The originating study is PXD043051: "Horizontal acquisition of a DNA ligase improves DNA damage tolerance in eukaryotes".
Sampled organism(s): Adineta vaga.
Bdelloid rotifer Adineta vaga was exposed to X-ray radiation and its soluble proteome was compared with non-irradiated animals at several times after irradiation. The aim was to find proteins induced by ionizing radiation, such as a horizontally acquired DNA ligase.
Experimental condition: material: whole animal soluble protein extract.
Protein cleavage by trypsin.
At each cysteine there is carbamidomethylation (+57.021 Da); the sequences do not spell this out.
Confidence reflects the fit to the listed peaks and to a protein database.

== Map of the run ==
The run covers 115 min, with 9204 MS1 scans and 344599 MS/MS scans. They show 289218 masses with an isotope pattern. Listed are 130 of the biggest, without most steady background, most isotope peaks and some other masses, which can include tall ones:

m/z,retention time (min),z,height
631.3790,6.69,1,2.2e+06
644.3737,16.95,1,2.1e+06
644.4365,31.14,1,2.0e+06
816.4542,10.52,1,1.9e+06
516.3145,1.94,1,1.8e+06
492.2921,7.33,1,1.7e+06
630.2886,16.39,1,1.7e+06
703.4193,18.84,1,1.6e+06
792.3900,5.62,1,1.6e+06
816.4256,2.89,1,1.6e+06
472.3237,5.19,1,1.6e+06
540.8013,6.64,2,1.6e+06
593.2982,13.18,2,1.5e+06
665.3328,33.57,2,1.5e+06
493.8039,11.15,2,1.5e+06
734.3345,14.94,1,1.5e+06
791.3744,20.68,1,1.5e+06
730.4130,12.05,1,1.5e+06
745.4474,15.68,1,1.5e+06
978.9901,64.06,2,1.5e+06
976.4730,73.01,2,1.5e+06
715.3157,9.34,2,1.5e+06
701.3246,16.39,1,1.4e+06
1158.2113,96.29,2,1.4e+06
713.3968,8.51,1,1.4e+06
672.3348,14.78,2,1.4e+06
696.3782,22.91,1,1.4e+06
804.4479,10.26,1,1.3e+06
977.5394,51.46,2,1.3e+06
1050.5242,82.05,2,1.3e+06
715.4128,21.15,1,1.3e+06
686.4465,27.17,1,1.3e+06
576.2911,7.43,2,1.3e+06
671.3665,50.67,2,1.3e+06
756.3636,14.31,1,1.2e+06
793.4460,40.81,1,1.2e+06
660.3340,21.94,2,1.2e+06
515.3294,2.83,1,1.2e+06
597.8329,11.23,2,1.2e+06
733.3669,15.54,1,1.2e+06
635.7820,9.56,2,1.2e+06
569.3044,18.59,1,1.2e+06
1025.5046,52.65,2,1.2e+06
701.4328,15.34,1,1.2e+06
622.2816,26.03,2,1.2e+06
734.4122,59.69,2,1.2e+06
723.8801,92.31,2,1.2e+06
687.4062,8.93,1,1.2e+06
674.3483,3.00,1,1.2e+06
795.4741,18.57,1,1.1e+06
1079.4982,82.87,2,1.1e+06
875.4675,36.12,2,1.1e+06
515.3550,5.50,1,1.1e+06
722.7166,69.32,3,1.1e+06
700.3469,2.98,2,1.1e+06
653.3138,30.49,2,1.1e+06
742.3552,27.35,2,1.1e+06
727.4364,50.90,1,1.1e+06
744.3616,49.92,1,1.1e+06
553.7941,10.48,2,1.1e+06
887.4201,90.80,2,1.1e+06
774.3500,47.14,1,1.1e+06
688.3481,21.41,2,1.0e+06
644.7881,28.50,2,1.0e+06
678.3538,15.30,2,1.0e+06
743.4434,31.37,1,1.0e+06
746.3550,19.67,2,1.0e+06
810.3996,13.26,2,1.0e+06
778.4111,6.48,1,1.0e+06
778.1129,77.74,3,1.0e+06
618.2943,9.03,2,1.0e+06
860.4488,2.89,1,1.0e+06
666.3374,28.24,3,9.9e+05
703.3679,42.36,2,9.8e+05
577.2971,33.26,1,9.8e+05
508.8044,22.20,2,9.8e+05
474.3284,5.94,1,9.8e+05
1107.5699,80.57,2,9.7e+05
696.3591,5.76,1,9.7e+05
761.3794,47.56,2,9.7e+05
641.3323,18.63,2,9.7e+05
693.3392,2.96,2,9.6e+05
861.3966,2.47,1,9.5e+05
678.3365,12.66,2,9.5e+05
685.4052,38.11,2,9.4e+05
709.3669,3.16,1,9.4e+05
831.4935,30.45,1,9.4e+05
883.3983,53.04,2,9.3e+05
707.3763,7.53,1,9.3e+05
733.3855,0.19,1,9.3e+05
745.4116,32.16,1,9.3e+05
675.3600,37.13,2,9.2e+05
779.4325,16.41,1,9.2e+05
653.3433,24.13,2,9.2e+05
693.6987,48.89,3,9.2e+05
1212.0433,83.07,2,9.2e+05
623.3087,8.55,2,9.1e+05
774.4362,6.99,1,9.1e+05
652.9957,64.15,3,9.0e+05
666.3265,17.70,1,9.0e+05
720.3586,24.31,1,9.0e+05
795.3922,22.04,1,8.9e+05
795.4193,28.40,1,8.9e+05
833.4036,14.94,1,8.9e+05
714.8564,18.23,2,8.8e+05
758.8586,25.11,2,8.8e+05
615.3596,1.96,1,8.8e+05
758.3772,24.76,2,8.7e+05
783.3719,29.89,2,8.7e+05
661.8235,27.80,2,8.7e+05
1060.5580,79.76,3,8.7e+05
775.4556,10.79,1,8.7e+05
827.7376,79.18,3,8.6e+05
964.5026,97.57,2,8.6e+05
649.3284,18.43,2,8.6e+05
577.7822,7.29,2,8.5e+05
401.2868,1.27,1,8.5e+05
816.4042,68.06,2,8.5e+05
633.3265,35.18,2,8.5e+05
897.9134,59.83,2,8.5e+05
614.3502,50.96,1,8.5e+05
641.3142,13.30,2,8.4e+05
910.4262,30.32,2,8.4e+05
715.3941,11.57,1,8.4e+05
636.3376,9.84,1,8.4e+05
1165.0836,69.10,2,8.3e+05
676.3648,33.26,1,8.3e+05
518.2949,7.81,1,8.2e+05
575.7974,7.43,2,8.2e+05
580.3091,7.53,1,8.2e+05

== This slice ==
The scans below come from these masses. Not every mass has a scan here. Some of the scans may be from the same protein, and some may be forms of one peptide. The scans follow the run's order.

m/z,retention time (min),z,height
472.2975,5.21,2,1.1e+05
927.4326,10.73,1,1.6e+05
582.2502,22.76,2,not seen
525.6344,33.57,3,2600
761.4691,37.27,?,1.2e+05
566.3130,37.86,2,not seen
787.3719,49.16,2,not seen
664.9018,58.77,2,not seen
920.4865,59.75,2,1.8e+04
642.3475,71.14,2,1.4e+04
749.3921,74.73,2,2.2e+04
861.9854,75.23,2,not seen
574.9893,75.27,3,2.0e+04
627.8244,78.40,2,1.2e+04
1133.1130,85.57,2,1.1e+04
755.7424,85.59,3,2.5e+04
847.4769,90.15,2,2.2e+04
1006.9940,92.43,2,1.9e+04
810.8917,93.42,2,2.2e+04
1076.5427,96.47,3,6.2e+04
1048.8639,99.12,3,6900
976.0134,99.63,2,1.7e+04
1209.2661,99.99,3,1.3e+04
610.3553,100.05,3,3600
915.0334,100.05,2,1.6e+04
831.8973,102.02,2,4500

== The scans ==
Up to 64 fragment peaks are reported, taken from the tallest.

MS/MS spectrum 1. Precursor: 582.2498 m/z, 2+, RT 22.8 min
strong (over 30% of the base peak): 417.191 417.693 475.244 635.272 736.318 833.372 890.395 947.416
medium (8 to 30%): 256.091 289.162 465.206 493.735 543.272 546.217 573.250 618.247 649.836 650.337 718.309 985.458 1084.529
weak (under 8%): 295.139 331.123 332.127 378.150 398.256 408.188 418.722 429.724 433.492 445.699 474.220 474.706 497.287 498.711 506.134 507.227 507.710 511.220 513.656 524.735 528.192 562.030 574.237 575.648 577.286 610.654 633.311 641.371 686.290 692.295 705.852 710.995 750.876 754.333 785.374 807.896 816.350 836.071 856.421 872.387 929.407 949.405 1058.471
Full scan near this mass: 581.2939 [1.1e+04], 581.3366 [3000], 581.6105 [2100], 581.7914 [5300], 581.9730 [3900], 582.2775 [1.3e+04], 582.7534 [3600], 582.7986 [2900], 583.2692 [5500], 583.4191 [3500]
Best hit: DTGGPTCWNR (99%)
Source protein: Nuclear pore complex protein Nup205-like protein (IZO911_LOCUS21586, A0A814M5T1, Adineta steineri)
Fragment assignments:
256.091 b3-H2O
289.162 y2
331.123 b4
408.188 y6-H2O^2+
417.191 y6^2+
445.699 y7^2+
465.206 y8-H2O^2+
475.244 y3
511.220 b6-H2O
524.735 y9^2+
573.250 precursor-H2O^2+
618.247 y4-NH3
635.272 y4
718.309 y5-H2O
736.318 y5
816.350 y6-NH3
833.372 y6
872.387 y7-H2O
890.395 y7
929.407 y8-H2O
947.416 y8

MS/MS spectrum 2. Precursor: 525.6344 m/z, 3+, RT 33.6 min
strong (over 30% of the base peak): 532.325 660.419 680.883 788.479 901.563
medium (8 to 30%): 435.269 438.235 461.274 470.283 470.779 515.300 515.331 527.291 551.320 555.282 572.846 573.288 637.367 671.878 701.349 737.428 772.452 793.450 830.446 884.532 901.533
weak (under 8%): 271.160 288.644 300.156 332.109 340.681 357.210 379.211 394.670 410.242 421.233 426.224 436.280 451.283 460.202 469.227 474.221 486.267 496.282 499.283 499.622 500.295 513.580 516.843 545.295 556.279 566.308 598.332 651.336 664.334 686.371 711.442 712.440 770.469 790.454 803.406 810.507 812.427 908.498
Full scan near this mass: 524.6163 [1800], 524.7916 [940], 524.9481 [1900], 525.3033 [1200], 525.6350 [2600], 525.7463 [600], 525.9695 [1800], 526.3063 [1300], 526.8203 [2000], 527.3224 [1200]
Best hit: TLSEDKLQKPFLR (99%)
Source protein: Nuclear pore complex protein Nup205-like protein (IZO911_LOCUS21586, A0A814M5T1, Adineta steineri)
Fragment assignments:
332.109 internal SED
435.269 y3
451.283 y7^2+
460.202 internal SEDK
515.300 y4-NH3
515.331 y8^2+
532.325 y4
572.846 y9^2+
637.367 y10^2+
660.419 y5
671.878 y11-H2O^2+
680.883 y11^2+
737.428 y12^2+
788.479 y6
884.532 y7-NH3
901.563 y7

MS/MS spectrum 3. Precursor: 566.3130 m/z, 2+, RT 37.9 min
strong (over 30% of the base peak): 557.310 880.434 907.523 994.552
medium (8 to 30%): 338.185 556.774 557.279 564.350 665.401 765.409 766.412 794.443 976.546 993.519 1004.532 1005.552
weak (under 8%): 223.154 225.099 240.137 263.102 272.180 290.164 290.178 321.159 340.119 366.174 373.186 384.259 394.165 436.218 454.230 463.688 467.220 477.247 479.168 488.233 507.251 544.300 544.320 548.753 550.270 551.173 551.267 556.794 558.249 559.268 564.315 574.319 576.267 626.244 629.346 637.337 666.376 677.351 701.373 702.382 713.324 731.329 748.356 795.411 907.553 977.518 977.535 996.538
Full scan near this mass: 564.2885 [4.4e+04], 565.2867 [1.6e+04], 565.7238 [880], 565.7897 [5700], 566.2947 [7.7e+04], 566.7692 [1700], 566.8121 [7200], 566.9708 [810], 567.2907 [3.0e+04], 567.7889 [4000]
Best hit: HSIETYLLR (99%)
Source protein: Nuclear pore complex protein Nup205-like protein (IZO911_LOCUS21586, A0A814M5T1, Adineta steineri)
Fragment assignments:
225.099 b2
338.185 b3
366.174 b6^2+
384.259 y3-NH3
467.220 b4
550.270 b5-H2O
557.310 precursor-H2O^2+
564.350 y4
665.401 y5
713.324 b6-H2O
731.329 b6
794.443 y6
907.523 y7
976.546 y8-H2O
977.535 y8-NH3
994.552 y8

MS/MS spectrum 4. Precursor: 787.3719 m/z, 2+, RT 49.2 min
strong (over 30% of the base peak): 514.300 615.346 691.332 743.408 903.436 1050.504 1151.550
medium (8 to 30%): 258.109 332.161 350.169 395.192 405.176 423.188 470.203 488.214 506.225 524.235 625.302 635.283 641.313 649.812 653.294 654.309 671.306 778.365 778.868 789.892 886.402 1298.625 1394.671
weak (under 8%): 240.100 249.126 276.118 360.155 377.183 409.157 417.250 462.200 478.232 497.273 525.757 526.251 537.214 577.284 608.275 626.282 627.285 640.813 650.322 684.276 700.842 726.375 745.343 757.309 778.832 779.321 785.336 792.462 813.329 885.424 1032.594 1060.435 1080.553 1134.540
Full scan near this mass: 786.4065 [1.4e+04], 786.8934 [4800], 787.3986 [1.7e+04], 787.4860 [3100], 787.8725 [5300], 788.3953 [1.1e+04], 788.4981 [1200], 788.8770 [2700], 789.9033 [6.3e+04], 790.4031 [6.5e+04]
Best hit: SSTFTFCQTPIER (99%)
Source protein: Nuclear pore complex protein Nup205-like protein (IZO911_LOCUS21586, A0A814M5T1, Adineta steineri)
Fragment assignments:
249.126 internal TF
258.109 b3-H2O
276.118 b3
332.161 internal TFT-H2O
350.169 internal TFT
395.192 a4
405.176 b4-H2O
409.157 internal TFC
417.250 y3
423.188 b4
497.273 y4-NH3
506.225 b5-H2O
514.300 y4
524.235 b5
525.757 y8^2+
537.214 internal TFCQ
615.346 y5
640.813 y10-H2O^2+
641.313 y10-H2O^2+ isotope
649.812 y10^2+
653.294 b6-H2O
671.306 b6
691.332 y11-H2O^2+
726.375 y6-NH3
743.408 y6
778.365 precursor-H2O^2+
778.868 precursor-H2O^2+ isotope
813.329 b7-H2O
885.424 y7-H2O
886.402 y7-NH3
903.436 y7
1050.504 y8
1060.435 b9
1134.540 y9-NH3
1151.550 y9
1298.625 y10

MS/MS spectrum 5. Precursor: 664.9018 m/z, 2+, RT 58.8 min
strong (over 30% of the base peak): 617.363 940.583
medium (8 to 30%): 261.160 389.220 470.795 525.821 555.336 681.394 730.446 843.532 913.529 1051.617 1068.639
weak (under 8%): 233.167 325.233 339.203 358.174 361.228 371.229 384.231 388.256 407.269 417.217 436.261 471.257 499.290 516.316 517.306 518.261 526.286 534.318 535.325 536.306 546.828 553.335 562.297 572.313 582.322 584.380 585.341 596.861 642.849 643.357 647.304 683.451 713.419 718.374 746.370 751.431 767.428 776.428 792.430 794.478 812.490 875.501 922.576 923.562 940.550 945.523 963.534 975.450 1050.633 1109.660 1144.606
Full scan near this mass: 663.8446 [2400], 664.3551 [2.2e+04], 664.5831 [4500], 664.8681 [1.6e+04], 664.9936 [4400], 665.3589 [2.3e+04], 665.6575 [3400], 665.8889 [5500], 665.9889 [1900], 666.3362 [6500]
Best hit: FLQPIITQQLK (99%)
Source protein: Nuclear pore complex protein Nup205-like protein (IZO911_LOCUS21586, A0A814M5T1, Adineta steineri)
Fragment assignments:
233.167 a2
261.160 b2
339.203 internal LQP
358.174 internal TQQ
361.228 a3
371.229 y3-NH3
388.256 y3
389.220 b3
470.795 y8^2+
471.257 internal ITQQ
499.290 y4-NH3
516.316 y4
525.821 y9-H2O^2+
553.335 internal PIITQ
617.363 y5
681.394 internal PIITQQ
713.419 y6-NH3
730.446 y6
843.532 y7
922.576 y8-H2O
923.562 y8-NH3
940.583 y8
1050.633 y9-H2O
1051.617 y9-NH3
1068.639 y9

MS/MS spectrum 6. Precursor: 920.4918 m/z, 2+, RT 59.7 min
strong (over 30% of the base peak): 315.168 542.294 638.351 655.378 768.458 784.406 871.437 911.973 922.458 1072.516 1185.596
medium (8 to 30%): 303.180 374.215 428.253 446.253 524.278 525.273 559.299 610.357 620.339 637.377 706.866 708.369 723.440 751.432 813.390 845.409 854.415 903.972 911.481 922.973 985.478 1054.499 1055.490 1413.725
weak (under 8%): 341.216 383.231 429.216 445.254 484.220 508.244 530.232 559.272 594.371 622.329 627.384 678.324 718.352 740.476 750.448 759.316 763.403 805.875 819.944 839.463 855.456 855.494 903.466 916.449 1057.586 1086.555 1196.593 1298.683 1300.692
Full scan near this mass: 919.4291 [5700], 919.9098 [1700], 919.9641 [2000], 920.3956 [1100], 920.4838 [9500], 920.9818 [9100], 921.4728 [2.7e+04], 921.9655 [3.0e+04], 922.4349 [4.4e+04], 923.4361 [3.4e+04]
Best hit: SNLLNITSNPPQNAAQR isolated at M+2 (95%)
Source protein: a variant or close relative of Nuclear pore complex protein Nup205-like protein (IZO911_LOCUS21586, A0A814M5T1, Adineta steineri)
Fragment assignments:
303.180 y2
315.168 b3
374.215 y3
428.253 b4
445.254 y4
524.278 b5-H2O
525.273 b5-NH3
542.294 b5
559.299 y5
627.384 a6
637.377 b6-H2O
638.351 b6-NH3
655.378 b6
784.406 y7

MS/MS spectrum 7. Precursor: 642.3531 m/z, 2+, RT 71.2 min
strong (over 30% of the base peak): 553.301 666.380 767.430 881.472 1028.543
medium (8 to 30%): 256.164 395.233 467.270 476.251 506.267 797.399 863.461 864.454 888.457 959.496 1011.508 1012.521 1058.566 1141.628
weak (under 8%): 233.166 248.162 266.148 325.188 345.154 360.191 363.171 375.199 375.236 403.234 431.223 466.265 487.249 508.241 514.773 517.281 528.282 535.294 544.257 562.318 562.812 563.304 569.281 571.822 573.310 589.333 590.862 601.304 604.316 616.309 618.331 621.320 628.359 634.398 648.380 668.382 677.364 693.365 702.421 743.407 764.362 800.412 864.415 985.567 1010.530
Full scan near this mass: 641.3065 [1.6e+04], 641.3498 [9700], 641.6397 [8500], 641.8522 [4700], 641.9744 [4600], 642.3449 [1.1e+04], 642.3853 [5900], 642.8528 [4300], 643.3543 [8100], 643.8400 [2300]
Best hit: AALFNTLSAFTK (99%)
Source protein: Nuclear pore complex protein Nup205-like protein (IZO911_LOCUS21586, A0A814M5T1, Adineta steineri)
Fragment assignments:
248.162 y2
256.164 b3
325.188 y6-NH3^2+
395.233 y3
403.234 b4
466.265 y4
476.251 internal LFNT
506.267 y9-NH3^2+
514.773 y9^2+
517.281 b5
535.294 y5-H2O
553.301 y5
562.318 y10-H2O^2+
562.812 y10-NH3^2+
601.304 b6-NH3
618.331 b6
648.380 y6-H2O
666.380 y6
767.430 y7
863.461 y8-H2O
864.454 y8-NH3
881.472 y8
1010.530 y9-H2O
1011.508 y9-NH3
1028.543 y9
1141.628 y10

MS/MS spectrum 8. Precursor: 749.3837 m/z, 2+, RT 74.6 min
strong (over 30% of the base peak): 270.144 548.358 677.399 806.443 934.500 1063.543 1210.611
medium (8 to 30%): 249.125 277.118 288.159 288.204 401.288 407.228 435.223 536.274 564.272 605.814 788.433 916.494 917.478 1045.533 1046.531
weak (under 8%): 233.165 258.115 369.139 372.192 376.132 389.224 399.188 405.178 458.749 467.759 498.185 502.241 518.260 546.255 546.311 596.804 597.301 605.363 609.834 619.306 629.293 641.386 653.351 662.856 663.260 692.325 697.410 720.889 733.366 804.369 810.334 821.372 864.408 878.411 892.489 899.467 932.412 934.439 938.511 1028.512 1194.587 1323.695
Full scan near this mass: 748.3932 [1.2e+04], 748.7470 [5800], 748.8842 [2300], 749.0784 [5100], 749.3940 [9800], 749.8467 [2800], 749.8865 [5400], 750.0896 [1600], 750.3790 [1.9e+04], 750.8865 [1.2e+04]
Best hit: SSLFEQEEFLIR (99%)
Source protein: Nuclear pore complex protein Nup205-like protein (IZO911_LOCUS21586, A0A814M5T1, Adineta steineri)
Fragment assignments:
249.125 internal FE-CO
270.144 b3-H2O
277.118 internal FE
288.159 b3
288.204 y2
401.288 y3
405.178 internal FEQ
407.228 a4
435.223 b4
458.749 y7-H2O^2+
467.759 y7^2+
518.260 internal LFEQ
536.274 a5
546.255 b5-H2O
548.358 y4
564.272 b5
596.804 y9-H2O^2+
597.301 y9-NH3^2+
605.814 y9^2+
653.351 y10-H2O^2+
677.399 y5
692.325 b6
788.433 y6-H2O
806.443 y6
821.372 b7
916.494 y7-H2O
917.478 y7-NH3
932.412 b8-H2O
934.500 y7
1045.533 y8-H2O
1046.531 y8-NH3
1063.543 y8
1210.611 y9
1323.695 y10

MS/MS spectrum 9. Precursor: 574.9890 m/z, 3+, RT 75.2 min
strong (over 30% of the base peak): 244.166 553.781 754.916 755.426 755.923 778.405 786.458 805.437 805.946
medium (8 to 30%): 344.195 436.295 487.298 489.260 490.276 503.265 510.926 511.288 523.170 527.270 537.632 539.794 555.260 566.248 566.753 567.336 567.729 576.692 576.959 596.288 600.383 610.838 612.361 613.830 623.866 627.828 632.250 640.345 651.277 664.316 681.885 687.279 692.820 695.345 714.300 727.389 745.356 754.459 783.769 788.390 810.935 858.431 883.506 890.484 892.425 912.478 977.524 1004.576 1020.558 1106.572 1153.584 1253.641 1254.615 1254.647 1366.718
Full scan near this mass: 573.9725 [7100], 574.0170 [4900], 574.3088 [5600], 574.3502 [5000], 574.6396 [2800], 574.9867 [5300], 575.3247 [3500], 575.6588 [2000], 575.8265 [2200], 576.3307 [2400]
Best hit: not identified

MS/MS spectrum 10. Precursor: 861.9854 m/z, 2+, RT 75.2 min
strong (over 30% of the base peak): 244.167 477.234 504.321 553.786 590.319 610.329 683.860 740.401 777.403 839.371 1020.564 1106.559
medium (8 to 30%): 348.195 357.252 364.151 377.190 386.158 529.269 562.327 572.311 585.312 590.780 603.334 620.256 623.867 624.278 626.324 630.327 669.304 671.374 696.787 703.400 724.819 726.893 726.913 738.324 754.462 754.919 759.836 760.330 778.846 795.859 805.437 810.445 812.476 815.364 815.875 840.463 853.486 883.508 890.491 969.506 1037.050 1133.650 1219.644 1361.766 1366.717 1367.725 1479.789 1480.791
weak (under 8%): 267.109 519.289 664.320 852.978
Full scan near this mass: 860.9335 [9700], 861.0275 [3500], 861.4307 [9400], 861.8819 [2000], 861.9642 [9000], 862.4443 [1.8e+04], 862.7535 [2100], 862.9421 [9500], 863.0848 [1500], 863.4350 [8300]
Best hit: no confident match

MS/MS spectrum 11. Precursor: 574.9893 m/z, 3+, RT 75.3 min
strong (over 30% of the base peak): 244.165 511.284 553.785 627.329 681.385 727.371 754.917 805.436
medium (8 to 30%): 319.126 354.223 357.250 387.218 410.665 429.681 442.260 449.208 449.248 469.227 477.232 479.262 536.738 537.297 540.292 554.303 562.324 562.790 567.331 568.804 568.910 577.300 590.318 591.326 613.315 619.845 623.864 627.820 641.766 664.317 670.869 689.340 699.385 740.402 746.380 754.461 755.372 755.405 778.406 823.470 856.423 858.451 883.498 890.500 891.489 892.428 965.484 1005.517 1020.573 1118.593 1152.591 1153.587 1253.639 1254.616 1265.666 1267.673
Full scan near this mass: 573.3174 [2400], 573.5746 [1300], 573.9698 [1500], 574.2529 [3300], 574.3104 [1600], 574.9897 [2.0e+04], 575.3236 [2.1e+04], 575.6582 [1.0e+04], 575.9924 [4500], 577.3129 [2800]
Best hit: unknown

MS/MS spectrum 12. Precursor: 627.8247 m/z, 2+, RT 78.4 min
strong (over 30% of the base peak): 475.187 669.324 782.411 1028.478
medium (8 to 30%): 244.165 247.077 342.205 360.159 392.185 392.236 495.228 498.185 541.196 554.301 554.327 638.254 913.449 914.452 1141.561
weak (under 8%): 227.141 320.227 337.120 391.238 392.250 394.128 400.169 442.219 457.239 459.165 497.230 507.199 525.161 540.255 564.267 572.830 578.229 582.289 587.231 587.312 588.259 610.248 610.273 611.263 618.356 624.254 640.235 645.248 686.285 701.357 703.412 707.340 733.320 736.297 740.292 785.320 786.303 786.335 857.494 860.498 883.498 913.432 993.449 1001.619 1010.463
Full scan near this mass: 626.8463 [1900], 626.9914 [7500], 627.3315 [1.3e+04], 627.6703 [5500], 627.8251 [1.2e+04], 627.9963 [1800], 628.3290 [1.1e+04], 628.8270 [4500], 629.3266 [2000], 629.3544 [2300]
Best hit: LIDMIDYFPK (99%)
Source protein: Nuclear pore complex protein Nup205-like protein (IZO911_LOCUS21586, A0A814M5T1, Adineta steineri)
Fragment assignments:
227.141 y2-NH3
244.165 y2
247.077 internal DM
342.205 b3
360.159 internal IDM
391.238 y3
392.185 internal IDY
475.187 internal DMID
554.301 y4
669.324 y5
701.357 b6
782.411 y6
913.449 y7
914.452 y7 isotope
1010.463 y8-H2O
1028.478 y8
1141.561 y9

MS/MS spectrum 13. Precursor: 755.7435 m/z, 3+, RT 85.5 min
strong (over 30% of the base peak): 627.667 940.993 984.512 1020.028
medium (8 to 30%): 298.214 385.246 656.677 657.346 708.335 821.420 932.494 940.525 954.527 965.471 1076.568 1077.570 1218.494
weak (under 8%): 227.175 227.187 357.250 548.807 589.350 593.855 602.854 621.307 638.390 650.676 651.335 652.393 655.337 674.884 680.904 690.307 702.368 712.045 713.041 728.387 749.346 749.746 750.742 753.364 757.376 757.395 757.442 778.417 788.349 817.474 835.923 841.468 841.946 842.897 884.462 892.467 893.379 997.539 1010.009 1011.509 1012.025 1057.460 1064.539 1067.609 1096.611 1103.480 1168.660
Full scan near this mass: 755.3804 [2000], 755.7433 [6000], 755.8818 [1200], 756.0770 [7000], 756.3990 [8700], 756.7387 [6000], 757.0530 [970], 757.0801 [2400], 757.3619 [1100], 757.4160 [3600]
Best hit: ILASPLDNLCTLHEIDTVLK (99%)
Source protein: Nuclear pore complex protein Nup205-like protein (IZO911_LOCUS21586, A0A814M5T1, Adineta steineri)
Fragment assignments:
227.175 b2
298.214 b3
357.250 a4
385.246 b4
656.677 y17^3+
749.746 precursor-H2O^3+
778.417 y13^2+
817.474 y7
835.923 y14^2+
892.467 y15^2+
940.993 y16^2+
954.527 y8
984.512 y17^2+
1011.509 y18-NH3^2+
1020.028 y18^2+
1067.609 y9
1076.568 y19^2+
1168.660 y10

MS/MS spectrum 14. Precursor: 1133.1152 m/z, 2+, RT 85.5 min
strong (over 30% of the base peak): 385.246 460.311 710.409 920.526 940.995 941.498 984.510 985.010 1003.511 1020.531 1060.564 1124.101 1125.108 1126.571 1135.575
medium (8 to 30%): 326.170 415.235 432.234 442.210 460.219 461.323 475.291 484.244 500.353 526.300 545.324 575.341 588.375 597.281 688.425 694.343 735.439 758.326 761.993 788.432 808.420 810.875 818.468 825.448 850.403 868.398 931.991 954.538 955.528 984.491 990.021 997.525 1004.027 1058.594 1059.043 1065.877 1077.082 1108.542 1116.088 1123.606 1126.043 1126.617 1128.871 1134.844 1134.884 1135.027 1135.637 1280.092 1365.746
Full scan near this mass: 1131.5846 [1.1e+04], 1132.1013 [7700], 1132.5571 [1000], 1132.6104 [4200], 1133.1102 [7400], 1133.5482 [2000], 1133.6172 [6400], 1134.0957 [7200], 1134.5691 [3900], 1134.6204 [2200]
Same neutral mass as scan 13, in a different charge state and at about the same time. The peaks in common include that scan's b4, y16^2+ and y17^2+.
Best hit: ILASPLDNLCTLHEIDTVLK (90%)
Source protein: Nuclear pore complex protein Nup205-like protein (IZO911_LOCUS21586, A0A814M5T1, Adineta steineri)
Fragment assignments:
326.170 internal PLD
385.246 b4
460.311 y4
575.341 y5
688.425 y6
710.409 b7
931.991 y16-H2O^2+
940.995 y16^2+
984.510 y17^2+
985.010 y17^2+ isotope
1003.511 b18^2+
1124.101 precursor-H2O^2+

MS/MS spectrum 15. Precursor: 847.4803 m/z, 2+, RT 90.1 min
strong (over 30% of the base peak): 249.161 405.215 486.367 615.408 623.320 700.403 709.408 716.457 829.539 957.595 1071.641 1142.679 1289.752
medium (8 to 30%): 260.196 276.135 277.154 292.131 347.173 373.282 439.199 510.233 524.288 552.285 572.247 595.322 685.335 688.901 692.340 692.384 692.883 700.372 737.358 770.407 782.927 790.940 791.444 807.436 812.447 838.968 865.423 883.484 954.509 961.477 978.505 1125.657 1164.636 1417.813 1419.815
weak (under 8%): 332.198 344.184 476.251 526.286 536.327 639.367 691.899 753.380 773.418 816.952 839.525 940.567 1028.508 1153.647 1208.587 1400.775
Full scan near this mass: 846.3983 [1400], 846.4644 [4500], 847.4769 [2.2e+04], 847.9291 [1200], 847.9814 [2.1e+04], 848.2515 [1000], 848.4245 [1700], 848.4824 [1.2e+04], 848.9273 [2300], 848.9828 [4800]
Best hit: IYQFANQLTELILK (99%)
Source protein: Nuclear pore complex protein Nup205-like protein (IZO911_LOCUS21586, A0A814M5T1, Adineta steineri)
Fragment assignments:
249.161 a2
260.196 y2
276.135 internal QF
277.154 b2
292.131 internal YQ
344.184 internal LTE
347.173 internal QFA
373.282 y3
405.215 b3
439.199 internal YQF
486.367 y4
510.233 internal YQFA
524.288 a4
536.327 y9^2+
552.285 b4
595.322 a5
615.408 y5
623.320 b5
700.403 y12-H2O^2+
709.408 y12^2+
716.457 y6
737.358 b6
790.940 y13^2+
791.444 y13^2+ isotope
829.539 y7
838.968 precursor-NH3^2+
865.423 b7
940.567 y8-NH3
957.595 y8
961.477 b8-NH3
978.505 b8
1071.641 y9
1125.657 y10-NH3
1142.679 y10
1208.587 b10
1289.752 y11
1400.775 y12-NH3
1417.813 y12

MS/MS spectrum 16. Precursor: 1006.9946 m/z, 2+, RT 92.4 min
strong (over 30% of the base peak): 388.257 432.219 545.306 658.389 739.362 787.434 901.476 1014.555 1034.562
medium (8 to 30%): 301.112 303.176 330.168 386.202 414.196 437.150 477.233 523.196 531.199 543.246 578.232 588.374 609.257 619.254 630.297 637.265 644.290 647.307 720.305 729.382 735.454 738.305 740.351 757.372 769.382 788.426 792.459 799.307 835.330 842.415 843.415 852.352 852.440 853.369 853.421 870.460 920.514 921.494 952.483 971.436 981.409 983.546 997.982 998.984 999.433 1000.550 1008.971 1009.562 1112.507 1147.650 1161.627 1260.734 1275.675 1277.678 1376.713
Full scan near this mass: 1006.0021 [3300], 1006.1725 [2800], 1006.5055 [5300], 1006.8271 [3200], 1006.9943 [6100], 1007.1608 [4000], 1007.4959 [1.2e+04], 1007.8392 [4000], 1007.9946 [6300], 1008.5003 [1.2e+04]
Best hit: SIEFCTNFINELVE[Methyl]QR (60%)
Source protein: Nuclear pore complex protein Nup205-like protein (IZO911_LOCUS21586, A0A814M5T1, Adineta steineri), if the peptide is right
Fragment assignments:
303.176 y2
330.168 b3
437.150 internal EFC
477.233 b4
523.196 internal FCTN
545.306 y4
619.254 b5-H2O
637.265 b5
658.389 y5
720.305 b6-H2O
738.305 b6
787.434 y6
835.330 b7-NH3
842.415 y13^2+
852.352 b7
901.476 y7
971.436 a8
981.409 b8-H2O
997.982 precursor-H2O^2+
999.433 b8
1014.555 y8
1112.507 b9
1161.627 y9
1275.675 y10
1376.713 y11

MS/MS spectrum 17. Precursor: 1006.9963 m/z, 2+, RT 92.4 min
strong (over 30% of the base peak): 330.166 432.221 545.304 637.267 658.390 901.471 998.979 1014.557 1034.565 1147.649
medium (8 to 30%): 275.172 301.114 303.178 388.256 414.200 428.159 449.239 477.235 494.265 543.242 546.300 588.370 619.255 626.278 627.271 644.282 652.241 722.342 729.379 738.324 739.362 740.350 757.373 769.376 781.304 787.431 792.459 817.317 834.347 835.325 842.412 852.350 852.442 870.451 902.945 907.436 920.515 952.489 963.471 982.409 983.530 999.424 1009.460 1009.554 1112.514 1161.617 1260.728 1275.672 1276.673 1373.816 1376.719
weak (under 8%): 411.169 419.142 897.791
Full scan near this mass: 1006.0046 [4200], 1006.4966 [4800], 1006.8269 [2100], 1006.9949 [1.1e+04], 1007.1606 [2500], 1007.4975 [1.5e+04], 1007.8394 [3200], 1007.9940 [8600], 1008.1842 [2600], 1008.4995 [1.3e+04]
Best hit: SIEFCTNFINELVE[Methyl]QR (65%)
Source protein: Nuclear pore complex protein Nup205-like protein (IZO911_LOCUS21586, A0A814M5T1, Adineta steineri), if the peptide is right
Fragment assignments:
303.178 y2
330.166 b3
449.239 a4
477.235 b4
545.304 y4
619.255 b5-H2O
637.267 b5
658.390 y5
787.431 y6
834.347 b7-H2O
835.325 b7-NH3
842.412 y13^2+
852.350 b7
901.471 y7
963.471 y15^2+
999.424 b8
1014.557 y8
1112.514 b9
1161.617 y9
1275.672 y10
1276.673 y10 isotope
1376.719 y11

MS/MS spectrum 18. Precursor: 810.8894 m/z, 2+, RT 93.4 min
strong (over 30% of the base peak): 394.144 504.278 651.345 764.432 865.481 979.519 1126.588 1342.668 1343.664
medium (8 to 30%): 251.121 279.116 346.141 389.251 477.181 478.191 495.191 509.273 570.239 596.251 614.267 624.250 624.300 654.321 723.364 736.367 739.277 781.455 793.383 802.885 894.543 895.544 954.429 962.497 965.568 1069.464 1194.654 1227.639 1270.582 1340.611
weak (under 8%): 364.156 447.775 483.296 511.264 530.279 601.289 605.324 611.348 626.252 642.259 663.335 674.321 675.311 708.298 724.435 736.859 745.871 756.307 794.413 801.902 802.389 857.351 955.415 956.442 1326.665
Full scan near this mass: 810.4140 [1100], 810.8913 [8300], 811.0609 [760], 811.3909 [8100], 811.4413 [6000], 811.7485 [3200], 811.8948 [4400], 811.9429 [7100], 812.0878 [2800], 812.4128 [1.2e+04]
Best hit: MFDTFNTLFDTLR (99%)
Source protein: Nuclear pore complex protein Nup205-like protein (IZO911_LOCUS21586, A0A814M5T1, Adineta steineri)
Fragment assignments:
251.121 a2
279.116 b2
389.251 y3
394.144 b3
477.181 b4-H2O
478.191 internal DTFN
495.191 b4
504.278 y4
605.324 y10-H2O^2+
614.267 a5
624.250 b5-H2O
642.259 b5
651.345 y5
736.367 y12-H2O^2+
736.859 y12-NH3^2+
739.277 b6-NH3
756.307 b6
764.432 y6
857.351 b7
865.481 y7
962.497 y8-NH3
979.519 y8
1126.588 y9
1227.639 y10
1342.668 y11
1343.664 y11 isotope

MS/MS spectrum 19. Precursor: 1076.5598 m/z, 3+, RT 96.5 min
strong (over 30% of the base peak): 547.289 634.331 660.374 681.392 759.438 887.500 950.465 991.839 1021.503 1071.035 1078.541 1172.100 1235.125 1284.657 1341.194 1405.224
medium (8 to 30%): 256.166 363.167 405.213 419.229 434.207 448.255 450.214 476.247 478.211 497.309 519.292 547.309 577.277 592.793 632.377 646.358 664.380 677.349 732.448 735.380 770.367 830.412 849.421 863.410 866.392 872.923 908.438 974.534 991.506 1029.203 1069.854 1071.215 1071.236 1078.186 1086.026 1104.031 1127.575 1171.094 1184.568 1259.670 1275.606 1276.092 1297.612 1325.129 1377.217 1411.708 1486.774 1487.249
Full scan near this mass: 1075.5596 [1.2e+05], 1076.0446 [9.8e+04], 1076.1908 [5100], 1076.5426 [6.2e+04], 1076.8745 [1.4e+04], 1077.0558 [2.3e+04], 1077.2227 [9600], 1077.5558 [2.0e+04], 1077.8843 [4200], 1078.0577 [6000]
Best hit: AAIYGAIVQSIEIIENVEQQQQQDDLRR (90%)
Source protein: Nuclear pore complex protein Nup205-like protein (IZO911_LOCUS21586, A0A814M5T1, Adineta steineri)
Fragment assignments:
256.166 b3
405.213 internal AIYG
419.229 b4
448.255 a5
476.247 b5
519.292 a6
547.289 b6
632.377 a7
660.374 b7
759.438 b8
887.500 b9
974.534 b10
991.506 y25^3+
1029.203 y26^3+
1071.035 y17^2+
1127.575 y18^2+
1171.094 y19^2+
1235.125 y20^2+
1284.657 y21^2+
1297.612 y10-NH3
1341.194 y22^2+
1405.224 y24^2+
1486.774 y25^2+

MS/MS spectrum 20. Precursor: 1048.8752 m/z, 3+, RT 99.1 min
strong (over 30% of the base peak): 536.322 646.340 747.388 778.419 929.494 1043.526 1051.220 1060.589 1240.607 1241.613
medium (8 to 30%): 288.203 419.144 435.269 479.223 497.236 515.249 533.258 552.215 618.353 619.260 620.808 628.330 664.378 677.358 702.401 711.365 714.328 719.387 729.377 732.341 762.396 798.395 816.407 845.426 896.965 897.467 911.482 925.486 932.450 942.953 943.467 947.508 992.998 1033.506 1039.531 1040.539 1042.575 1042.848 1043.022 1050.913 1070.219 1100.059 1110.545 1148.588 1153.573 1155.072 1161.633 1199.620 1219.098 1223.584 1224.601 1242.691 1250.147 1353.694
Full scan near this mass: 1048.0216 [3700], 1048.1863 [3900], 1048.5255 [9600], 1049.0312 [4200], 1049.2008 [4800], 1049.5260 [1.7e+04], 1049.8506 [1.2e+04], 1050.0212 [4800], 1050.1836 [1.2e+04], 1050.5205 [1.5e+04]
Best hit: SSASSLLTSLITVDTSDVILN[Deamidated]TFNQTFLR (80%)
Source protein: Nuclear pore complex protein Nup205-like protein (IZO911_LOCUS21586, A0A814M5T1, Adineta steineri), if the peptide is right
Fragment assignments:
288.203 y2
435.269 y3
515.249 b6-H2O
533.258 b6
536.322 y4
628.330 b7-H2O
646.340 b7
664.378 y5
729.377 b8-H2O
747.388 b8
778.419 y6
816.407 b9-H2O
925.486 y7
929.494 b10-H2O
942.953 y16^2+
947.508 b10
1042.575 b11-H2O
1043.022 y18^2+
1060.589 b11
1161.633 b12
1199.620 y21^2+
1242.691 b13-H2O
1250.147 y22^2+

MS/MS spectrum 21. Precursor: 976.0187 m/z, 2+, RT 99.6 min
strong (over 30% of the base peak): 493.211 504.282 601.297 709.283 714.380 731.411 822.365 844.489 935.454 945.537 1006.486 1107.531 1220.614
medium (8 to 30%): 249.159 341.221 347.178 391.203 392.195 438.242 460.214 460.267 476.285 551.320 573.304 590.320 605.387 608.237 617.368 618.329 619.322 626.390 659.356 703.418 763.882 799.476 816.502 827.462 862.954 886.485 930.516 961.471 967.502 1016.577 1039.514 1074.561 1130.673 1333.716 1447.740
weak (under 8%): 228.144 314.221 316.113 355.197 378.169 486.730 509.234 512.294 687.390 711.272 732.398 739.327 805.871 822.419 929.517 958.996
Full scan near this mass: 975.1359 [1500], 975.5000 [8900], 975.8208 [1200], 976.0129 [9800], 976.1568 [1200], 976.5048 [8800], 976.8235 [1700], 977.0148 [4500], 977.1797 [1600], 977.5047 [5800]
Best hit: no peptide assigned

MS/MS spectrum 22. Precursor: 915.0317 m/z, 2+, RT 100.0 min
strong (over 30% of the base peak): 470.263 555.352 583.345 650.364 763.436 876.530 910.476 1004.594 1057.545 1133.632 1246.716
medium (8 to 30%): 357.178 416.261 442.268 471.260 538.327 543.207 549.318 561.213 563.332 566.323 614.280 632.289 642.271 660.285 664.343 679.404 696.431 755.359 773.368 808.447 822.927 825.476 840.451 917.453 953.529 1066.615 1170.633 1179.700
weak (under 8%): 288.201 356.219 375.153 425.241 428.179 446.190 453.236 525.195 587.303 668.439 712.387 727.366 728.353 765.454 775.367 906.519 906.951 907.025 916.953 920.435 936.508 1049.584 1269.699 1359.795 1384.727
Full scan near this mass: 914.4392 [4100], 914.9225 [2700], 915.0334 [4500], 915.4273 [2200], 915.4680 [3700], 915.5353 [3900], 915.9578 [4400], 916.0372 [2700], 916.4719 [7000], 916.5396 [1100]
Best hit: LIENIIEQLISFQIR (99%)
Source protein: a variant or close relative of Nuclear pore complex protein Nup205-like protein (IZO911_LOCUS21586, A0A814M5T1, Adineta steineri)
Fragment assignments:
288.201 y2
356.219 b3
357.178 internal IEN
416.261 y3
442.268 a4
453.236 b4-NH3
470.263 b4
555.352 a5
563.332 y4
566.323 b5-NH3
583.345 b5
650.364 y5
668.439 a6
679.404 b6-NH3
696.431 b6
763.436 y6
808.447 b7-NH3
825.476 b7
876.530 y7
906.519 precursor-NH3^2+
907.025 precursor-NH3^2+ isotope
936.508 b8-NH3
953.529 b8
1004.594 y8
1049.584 b9-NH3
1066.615 b9
1133.632 y9
1179.700 b10
1246.716 y10
1359.795 y11

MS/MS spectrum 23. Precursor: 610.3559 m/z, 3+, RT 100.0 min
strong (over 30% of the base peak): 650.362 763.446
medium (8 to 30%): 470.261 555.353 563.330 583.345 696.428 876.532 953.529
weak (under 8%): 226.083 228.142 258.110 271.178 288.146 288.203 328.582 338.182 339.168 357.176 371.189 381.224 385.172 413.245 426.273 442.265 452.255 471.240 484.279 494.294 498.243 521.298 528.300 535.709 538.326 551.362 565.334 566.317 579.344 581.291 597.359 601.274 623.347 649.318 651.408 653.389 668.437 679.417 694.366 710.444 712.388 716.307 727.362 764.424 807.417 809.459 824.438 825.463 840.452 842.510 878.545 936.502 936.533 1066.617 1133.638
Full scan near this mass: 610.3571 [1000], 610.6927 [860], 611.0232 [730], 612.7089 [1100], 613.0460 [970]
Same neutral mass as scan 22, in a different charge state and at about the same time. Recurring here: that scan's b8, b9, y2, y4, y5, y6, y7 and y9.
Best hit: LIENIIEQLISFQIR (99%)
Source protein: a variant or close relative of Nuclear pore complex protein Nup205-like protein (IZO911_LOCUS21586, A0A814M5T1, Adineta steineri)
Fragment assignments:
258.110 internal EQ
271.178 y2-NH3
288.203 y2
339.168 internal IEN-H2O
357.176 internal IEN
371.189 internal IEQ
442.265 a4
452.255 b4-H2O
470.261 b4
484.279 internal IIEQ
555.353 a5
563.330 y4
565.334 b5-H2O
566.317 b5-NH3
583.345 b5
650.362 y5
668.437 a6
696.428 b6
763.446 y6
876.532 y7
936.502 b8-NH3
953.529 b8
1066.617 b9
1133.638 y9

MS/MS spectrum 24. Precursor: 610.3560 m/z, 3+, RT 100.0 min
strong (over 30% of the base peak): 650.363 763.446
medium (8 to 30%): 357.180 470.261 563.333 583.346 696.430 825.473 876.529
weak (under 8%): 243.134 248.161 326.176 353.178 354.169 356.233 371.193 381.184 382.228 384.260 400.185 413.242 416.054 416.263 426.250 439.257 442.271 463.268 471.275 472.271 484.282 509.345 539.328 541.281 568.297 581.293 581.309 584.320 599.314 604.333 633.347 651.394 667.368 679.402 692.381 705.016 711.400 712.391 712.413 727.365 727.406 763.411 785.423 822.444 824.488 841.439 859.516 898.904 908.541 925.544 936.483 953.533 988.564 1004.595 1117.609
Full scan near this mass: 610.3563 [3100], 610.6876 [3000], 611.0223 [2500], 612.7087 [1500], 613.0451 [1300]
Same precursor as scan 23 and at about the same time. The peaks in common include scan 23's b4, b5, b6, b8, y4, y5, y6 and y7.
Best hit: LIENIIEQLISFQIR (99%)
Source protein: a variant or close relative of Nuclear pore complex protein Nup205-like protein (IZO911_LOCUS21586, A0A814M5T1, Adineta steineri)
Fragment assignments:
243.134 internal IE
357.180 internal IEN
371.193 internal IEQ
382.228 y6^2+
416.263 y3
470.261 b4
563.333 y4
583.346 b5
650.363 y5
679.402 b6-NH3
696.430 b6
763.446 y6
825.473 b7
876.529 y7
953.533 b8
1004.595 y8

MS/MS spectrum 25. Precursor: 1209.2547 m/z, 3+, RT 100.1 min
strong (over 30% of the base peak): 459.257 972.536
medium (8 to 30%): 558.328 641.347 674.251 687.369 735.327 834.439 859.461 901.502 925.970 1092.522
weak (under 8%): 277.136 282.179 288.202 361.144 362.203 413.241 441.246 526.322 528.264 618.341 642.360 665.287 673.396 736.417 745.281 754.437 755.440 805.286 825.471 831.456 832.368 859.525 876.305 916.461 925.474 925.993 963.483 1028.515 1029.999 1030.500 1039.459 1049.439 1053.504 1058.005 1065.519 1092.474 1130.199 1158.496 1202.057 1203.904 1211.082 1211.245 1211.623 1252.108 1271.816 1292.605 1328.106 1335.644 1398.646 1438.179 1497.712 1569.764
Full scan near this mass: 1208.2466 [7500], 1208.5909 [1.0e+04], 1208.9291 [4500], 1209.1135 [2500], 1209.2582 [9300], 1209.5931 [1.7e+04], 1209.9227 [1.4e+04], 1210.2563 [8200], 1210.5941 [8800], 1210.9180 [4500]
Best hit: IIGEIDLFAPIEN[Deamidated]SDM[Oxidation]PALAYEIEEFEVPSQK isolated at M+1 (50%); IIGEIDLFAPIENSDM[Oxidation]PALAYEIEEFEVPSQK isolated at M+2 (30%); IIGEIDLFAP[Oxidation]IENSDMPALAYEIEEFEVPSQK isolated at M+2 (5%)
Source protein: a variant or close relative of Nuclear pore complex protein Nup205-like protein (IZO911_LOCUS21586, A0A814M5T1, Adineta steineri)
Fragment assignments (top candidate):
362.203 y3
413.241 b4
441.246 y4-H2O
459.257 y4
526.322 b5
558.328 y5
641.347 b6
687.369 y6
736.417 b7-H2O
754.437 b7
755.440 b7 isotope
834.439 y7
901.502 b8
916.461 y16-H2O^2+
925.474 y16^2+
925.970 y16^2+ isotope
963.483 y8
972.536 b9
1092.522 y9
1497.712 y12

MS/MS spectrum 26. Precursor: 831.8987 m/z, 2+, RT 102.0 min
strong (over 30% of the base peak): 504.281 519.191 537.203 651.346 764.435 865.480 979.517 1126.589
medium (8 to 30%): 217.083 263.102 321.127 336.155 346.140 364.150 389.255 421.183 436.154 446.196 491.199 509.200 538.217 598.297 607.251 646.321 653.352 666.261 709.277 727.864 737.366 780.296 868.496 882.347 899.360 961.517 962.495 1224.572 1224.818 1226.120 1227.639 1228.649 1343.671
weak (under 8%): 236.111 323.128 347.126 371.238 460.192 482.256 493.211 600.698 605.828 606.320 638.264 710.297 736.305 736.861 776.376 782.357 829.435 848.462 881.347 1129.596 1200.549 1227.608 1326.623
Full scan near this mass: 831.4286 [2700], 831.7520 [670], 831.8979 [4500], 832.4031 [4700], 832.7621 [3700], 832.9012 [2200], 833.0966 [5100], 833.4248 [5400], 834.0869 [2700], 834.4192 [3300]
Against scan 18, this peptide measures about 42.02 Da heavier. Shared peaks include that scan's y3, y4, y5, y6, y7, y8, y9 and y10. Moved by the same mass: scan 18's b2 to 321.127, b3 to 436.154, b4 to 537.203, b7 to 899.360.
Best hit: [Acetyl]-MFDTFNTLFDTLR (99%)
Source protein: Nuclear pore complex protein Nup205-like protein (IZO911_LOCUS21586, A0A814M5T1, Adineta steineri)
Fragment assignments:
217.083 internal DT
263.102 internal FD
321.127 b2
346.140 internal FDT-H2O
364.150 internal FDT
371.238 y3-H2O
389.255 y3
436.154 b3
504.281 y4
519.191 b4-H2O
537.203 b4
651.346 y5
666.261 b5-H2O
736.861 y12-NH3^2+
737.366 y12-NH3^2+ isotope
764.435 y6
780.296 b6-H2O
848.462 y7-NH3
865.480 y7
881.347 b7-H2O
899.360 b7
961.517 y8-H2O
962.495 y8-NH3
979.517 y8
1126.589 y9
1227.639 y10

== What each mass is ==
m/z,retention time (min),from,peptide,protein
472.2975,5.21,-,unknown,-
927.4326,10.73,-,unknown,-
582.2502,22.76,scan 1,DTGGPTCWNR,Nuclear pore complex protein Nup205-like protein (A0A814M5T1)
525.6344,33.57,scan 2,TLSEDKLQKPFLR,Nuclear pore complex protein Nup205-like protein (A0A814M5T1)
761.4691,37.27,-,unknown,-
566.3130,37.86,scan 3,HSIETYLLR,Nuclear pore complex protein Nup205-like protein (A0A814M5T1)
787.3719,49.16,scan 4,SSTFTFCQTPIER,Nuclear pore complex protein Nup205-like protein (A0A814M5T1)
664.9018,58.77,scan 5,FLQPIITQQLK,Nuclear pore complex protein Nup205-like protein (A0A814M5T1)
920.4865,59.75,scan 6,SNLLNITSNPPQNAAQR isolated at M+2,a variant or close relative of Nuclear pore complex protein Nup205-like protein (A0A814M5T1)
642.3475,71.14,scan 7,AALFNTLSAFTK,Nuclear pore complex protein Nup205-like protein (A0A814M5T1)
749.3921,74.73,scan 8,SSLFEQEEFLIR,Nuclear pore complex protein Nup205-like protein (A0A814M5T1)
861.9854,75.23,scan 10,unknown,-
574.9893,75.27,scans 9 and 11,unknown,-
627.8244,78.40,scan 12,LIDMIDYFPK,Nuclear pore complex protein Nup205-like protein (A0A814M5T1)
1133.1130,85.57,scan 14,ILASPLDNLCTLHEIDTVLK,Nuclear pore complex protein Nup205-like protein (A0A814M5T1)
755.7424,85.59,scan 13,ILASPLDNLCTLHEIDTVLK,Nuclear pore complex protein Nup205-like protein (A0A814M5T1)
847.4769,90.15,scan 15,IYQFANQLTELILK,Nuclear pore complex protein Nup205-like protein (A0A814M5T1)
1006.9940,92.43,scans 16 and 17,SIEFCTNFINELVE[Methyl]QR (uncertain),"Nuclear pore complex protein Nup205-like protein (A0A814M5T1), if the peptide is right"
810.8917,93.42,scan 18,MFDTFNTLFDTLR,Nuclear pore complex protein Nup205-like protein (A0A814M5T1)
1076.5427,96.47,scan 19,AAIYGAIVQSIEIIENVEQQQQQDDLRR,Nuclear pore complex protein Nup205-like protein (A0A814M5T1)
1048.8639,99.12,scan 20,SSASSLLTSLITVDTSDVILN[Deamidated]TFNQTFLR (uncertain),"Nuclear pore complex protein Nup205-like protein (A0A814M5T1), if the peptide is right"
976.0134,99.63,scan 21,unknown,-
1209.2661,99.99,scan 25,IIGEIDLFAPIEN[Deamidated]SDM[Oxidation]PALAYEIEEFEVPSQK isolated at M+1 (modification uncertain),a variant or close relative of Nuclear pore complex protein Nup205-like protein (A0A814M5T1)
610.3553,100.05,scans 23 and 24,LIENIIEQLISFQIR,a variant or close relative of Nuclear pore complex protein Nup205-like protein (A0A814M5T1)
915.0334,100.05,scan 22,LIENIIEQLISFQIR,a variant or close relative of Nuclear pore complex protein Nup205-like protein (A0A814M5T1)
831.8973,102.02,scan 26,[Acetyl]-MFDTFNTLFDTLR,Nuclear pore complex protein Nup205-like protein (A0A814M5T1)

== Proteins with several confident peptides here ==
- Scans 1, 2, 3, 4, 5, 6, 7, 8, 12, 13, 14, 15, 18, 19, 22, 23, 24, 25 and 26: 15 peptides of Nuclear pore complex protein Nup205-like protein (IZO911_LOCUS21586, A0A814M5T1, Adineta steineri) or of its close relatives. Scans 16, 17 and 20 may belong here too.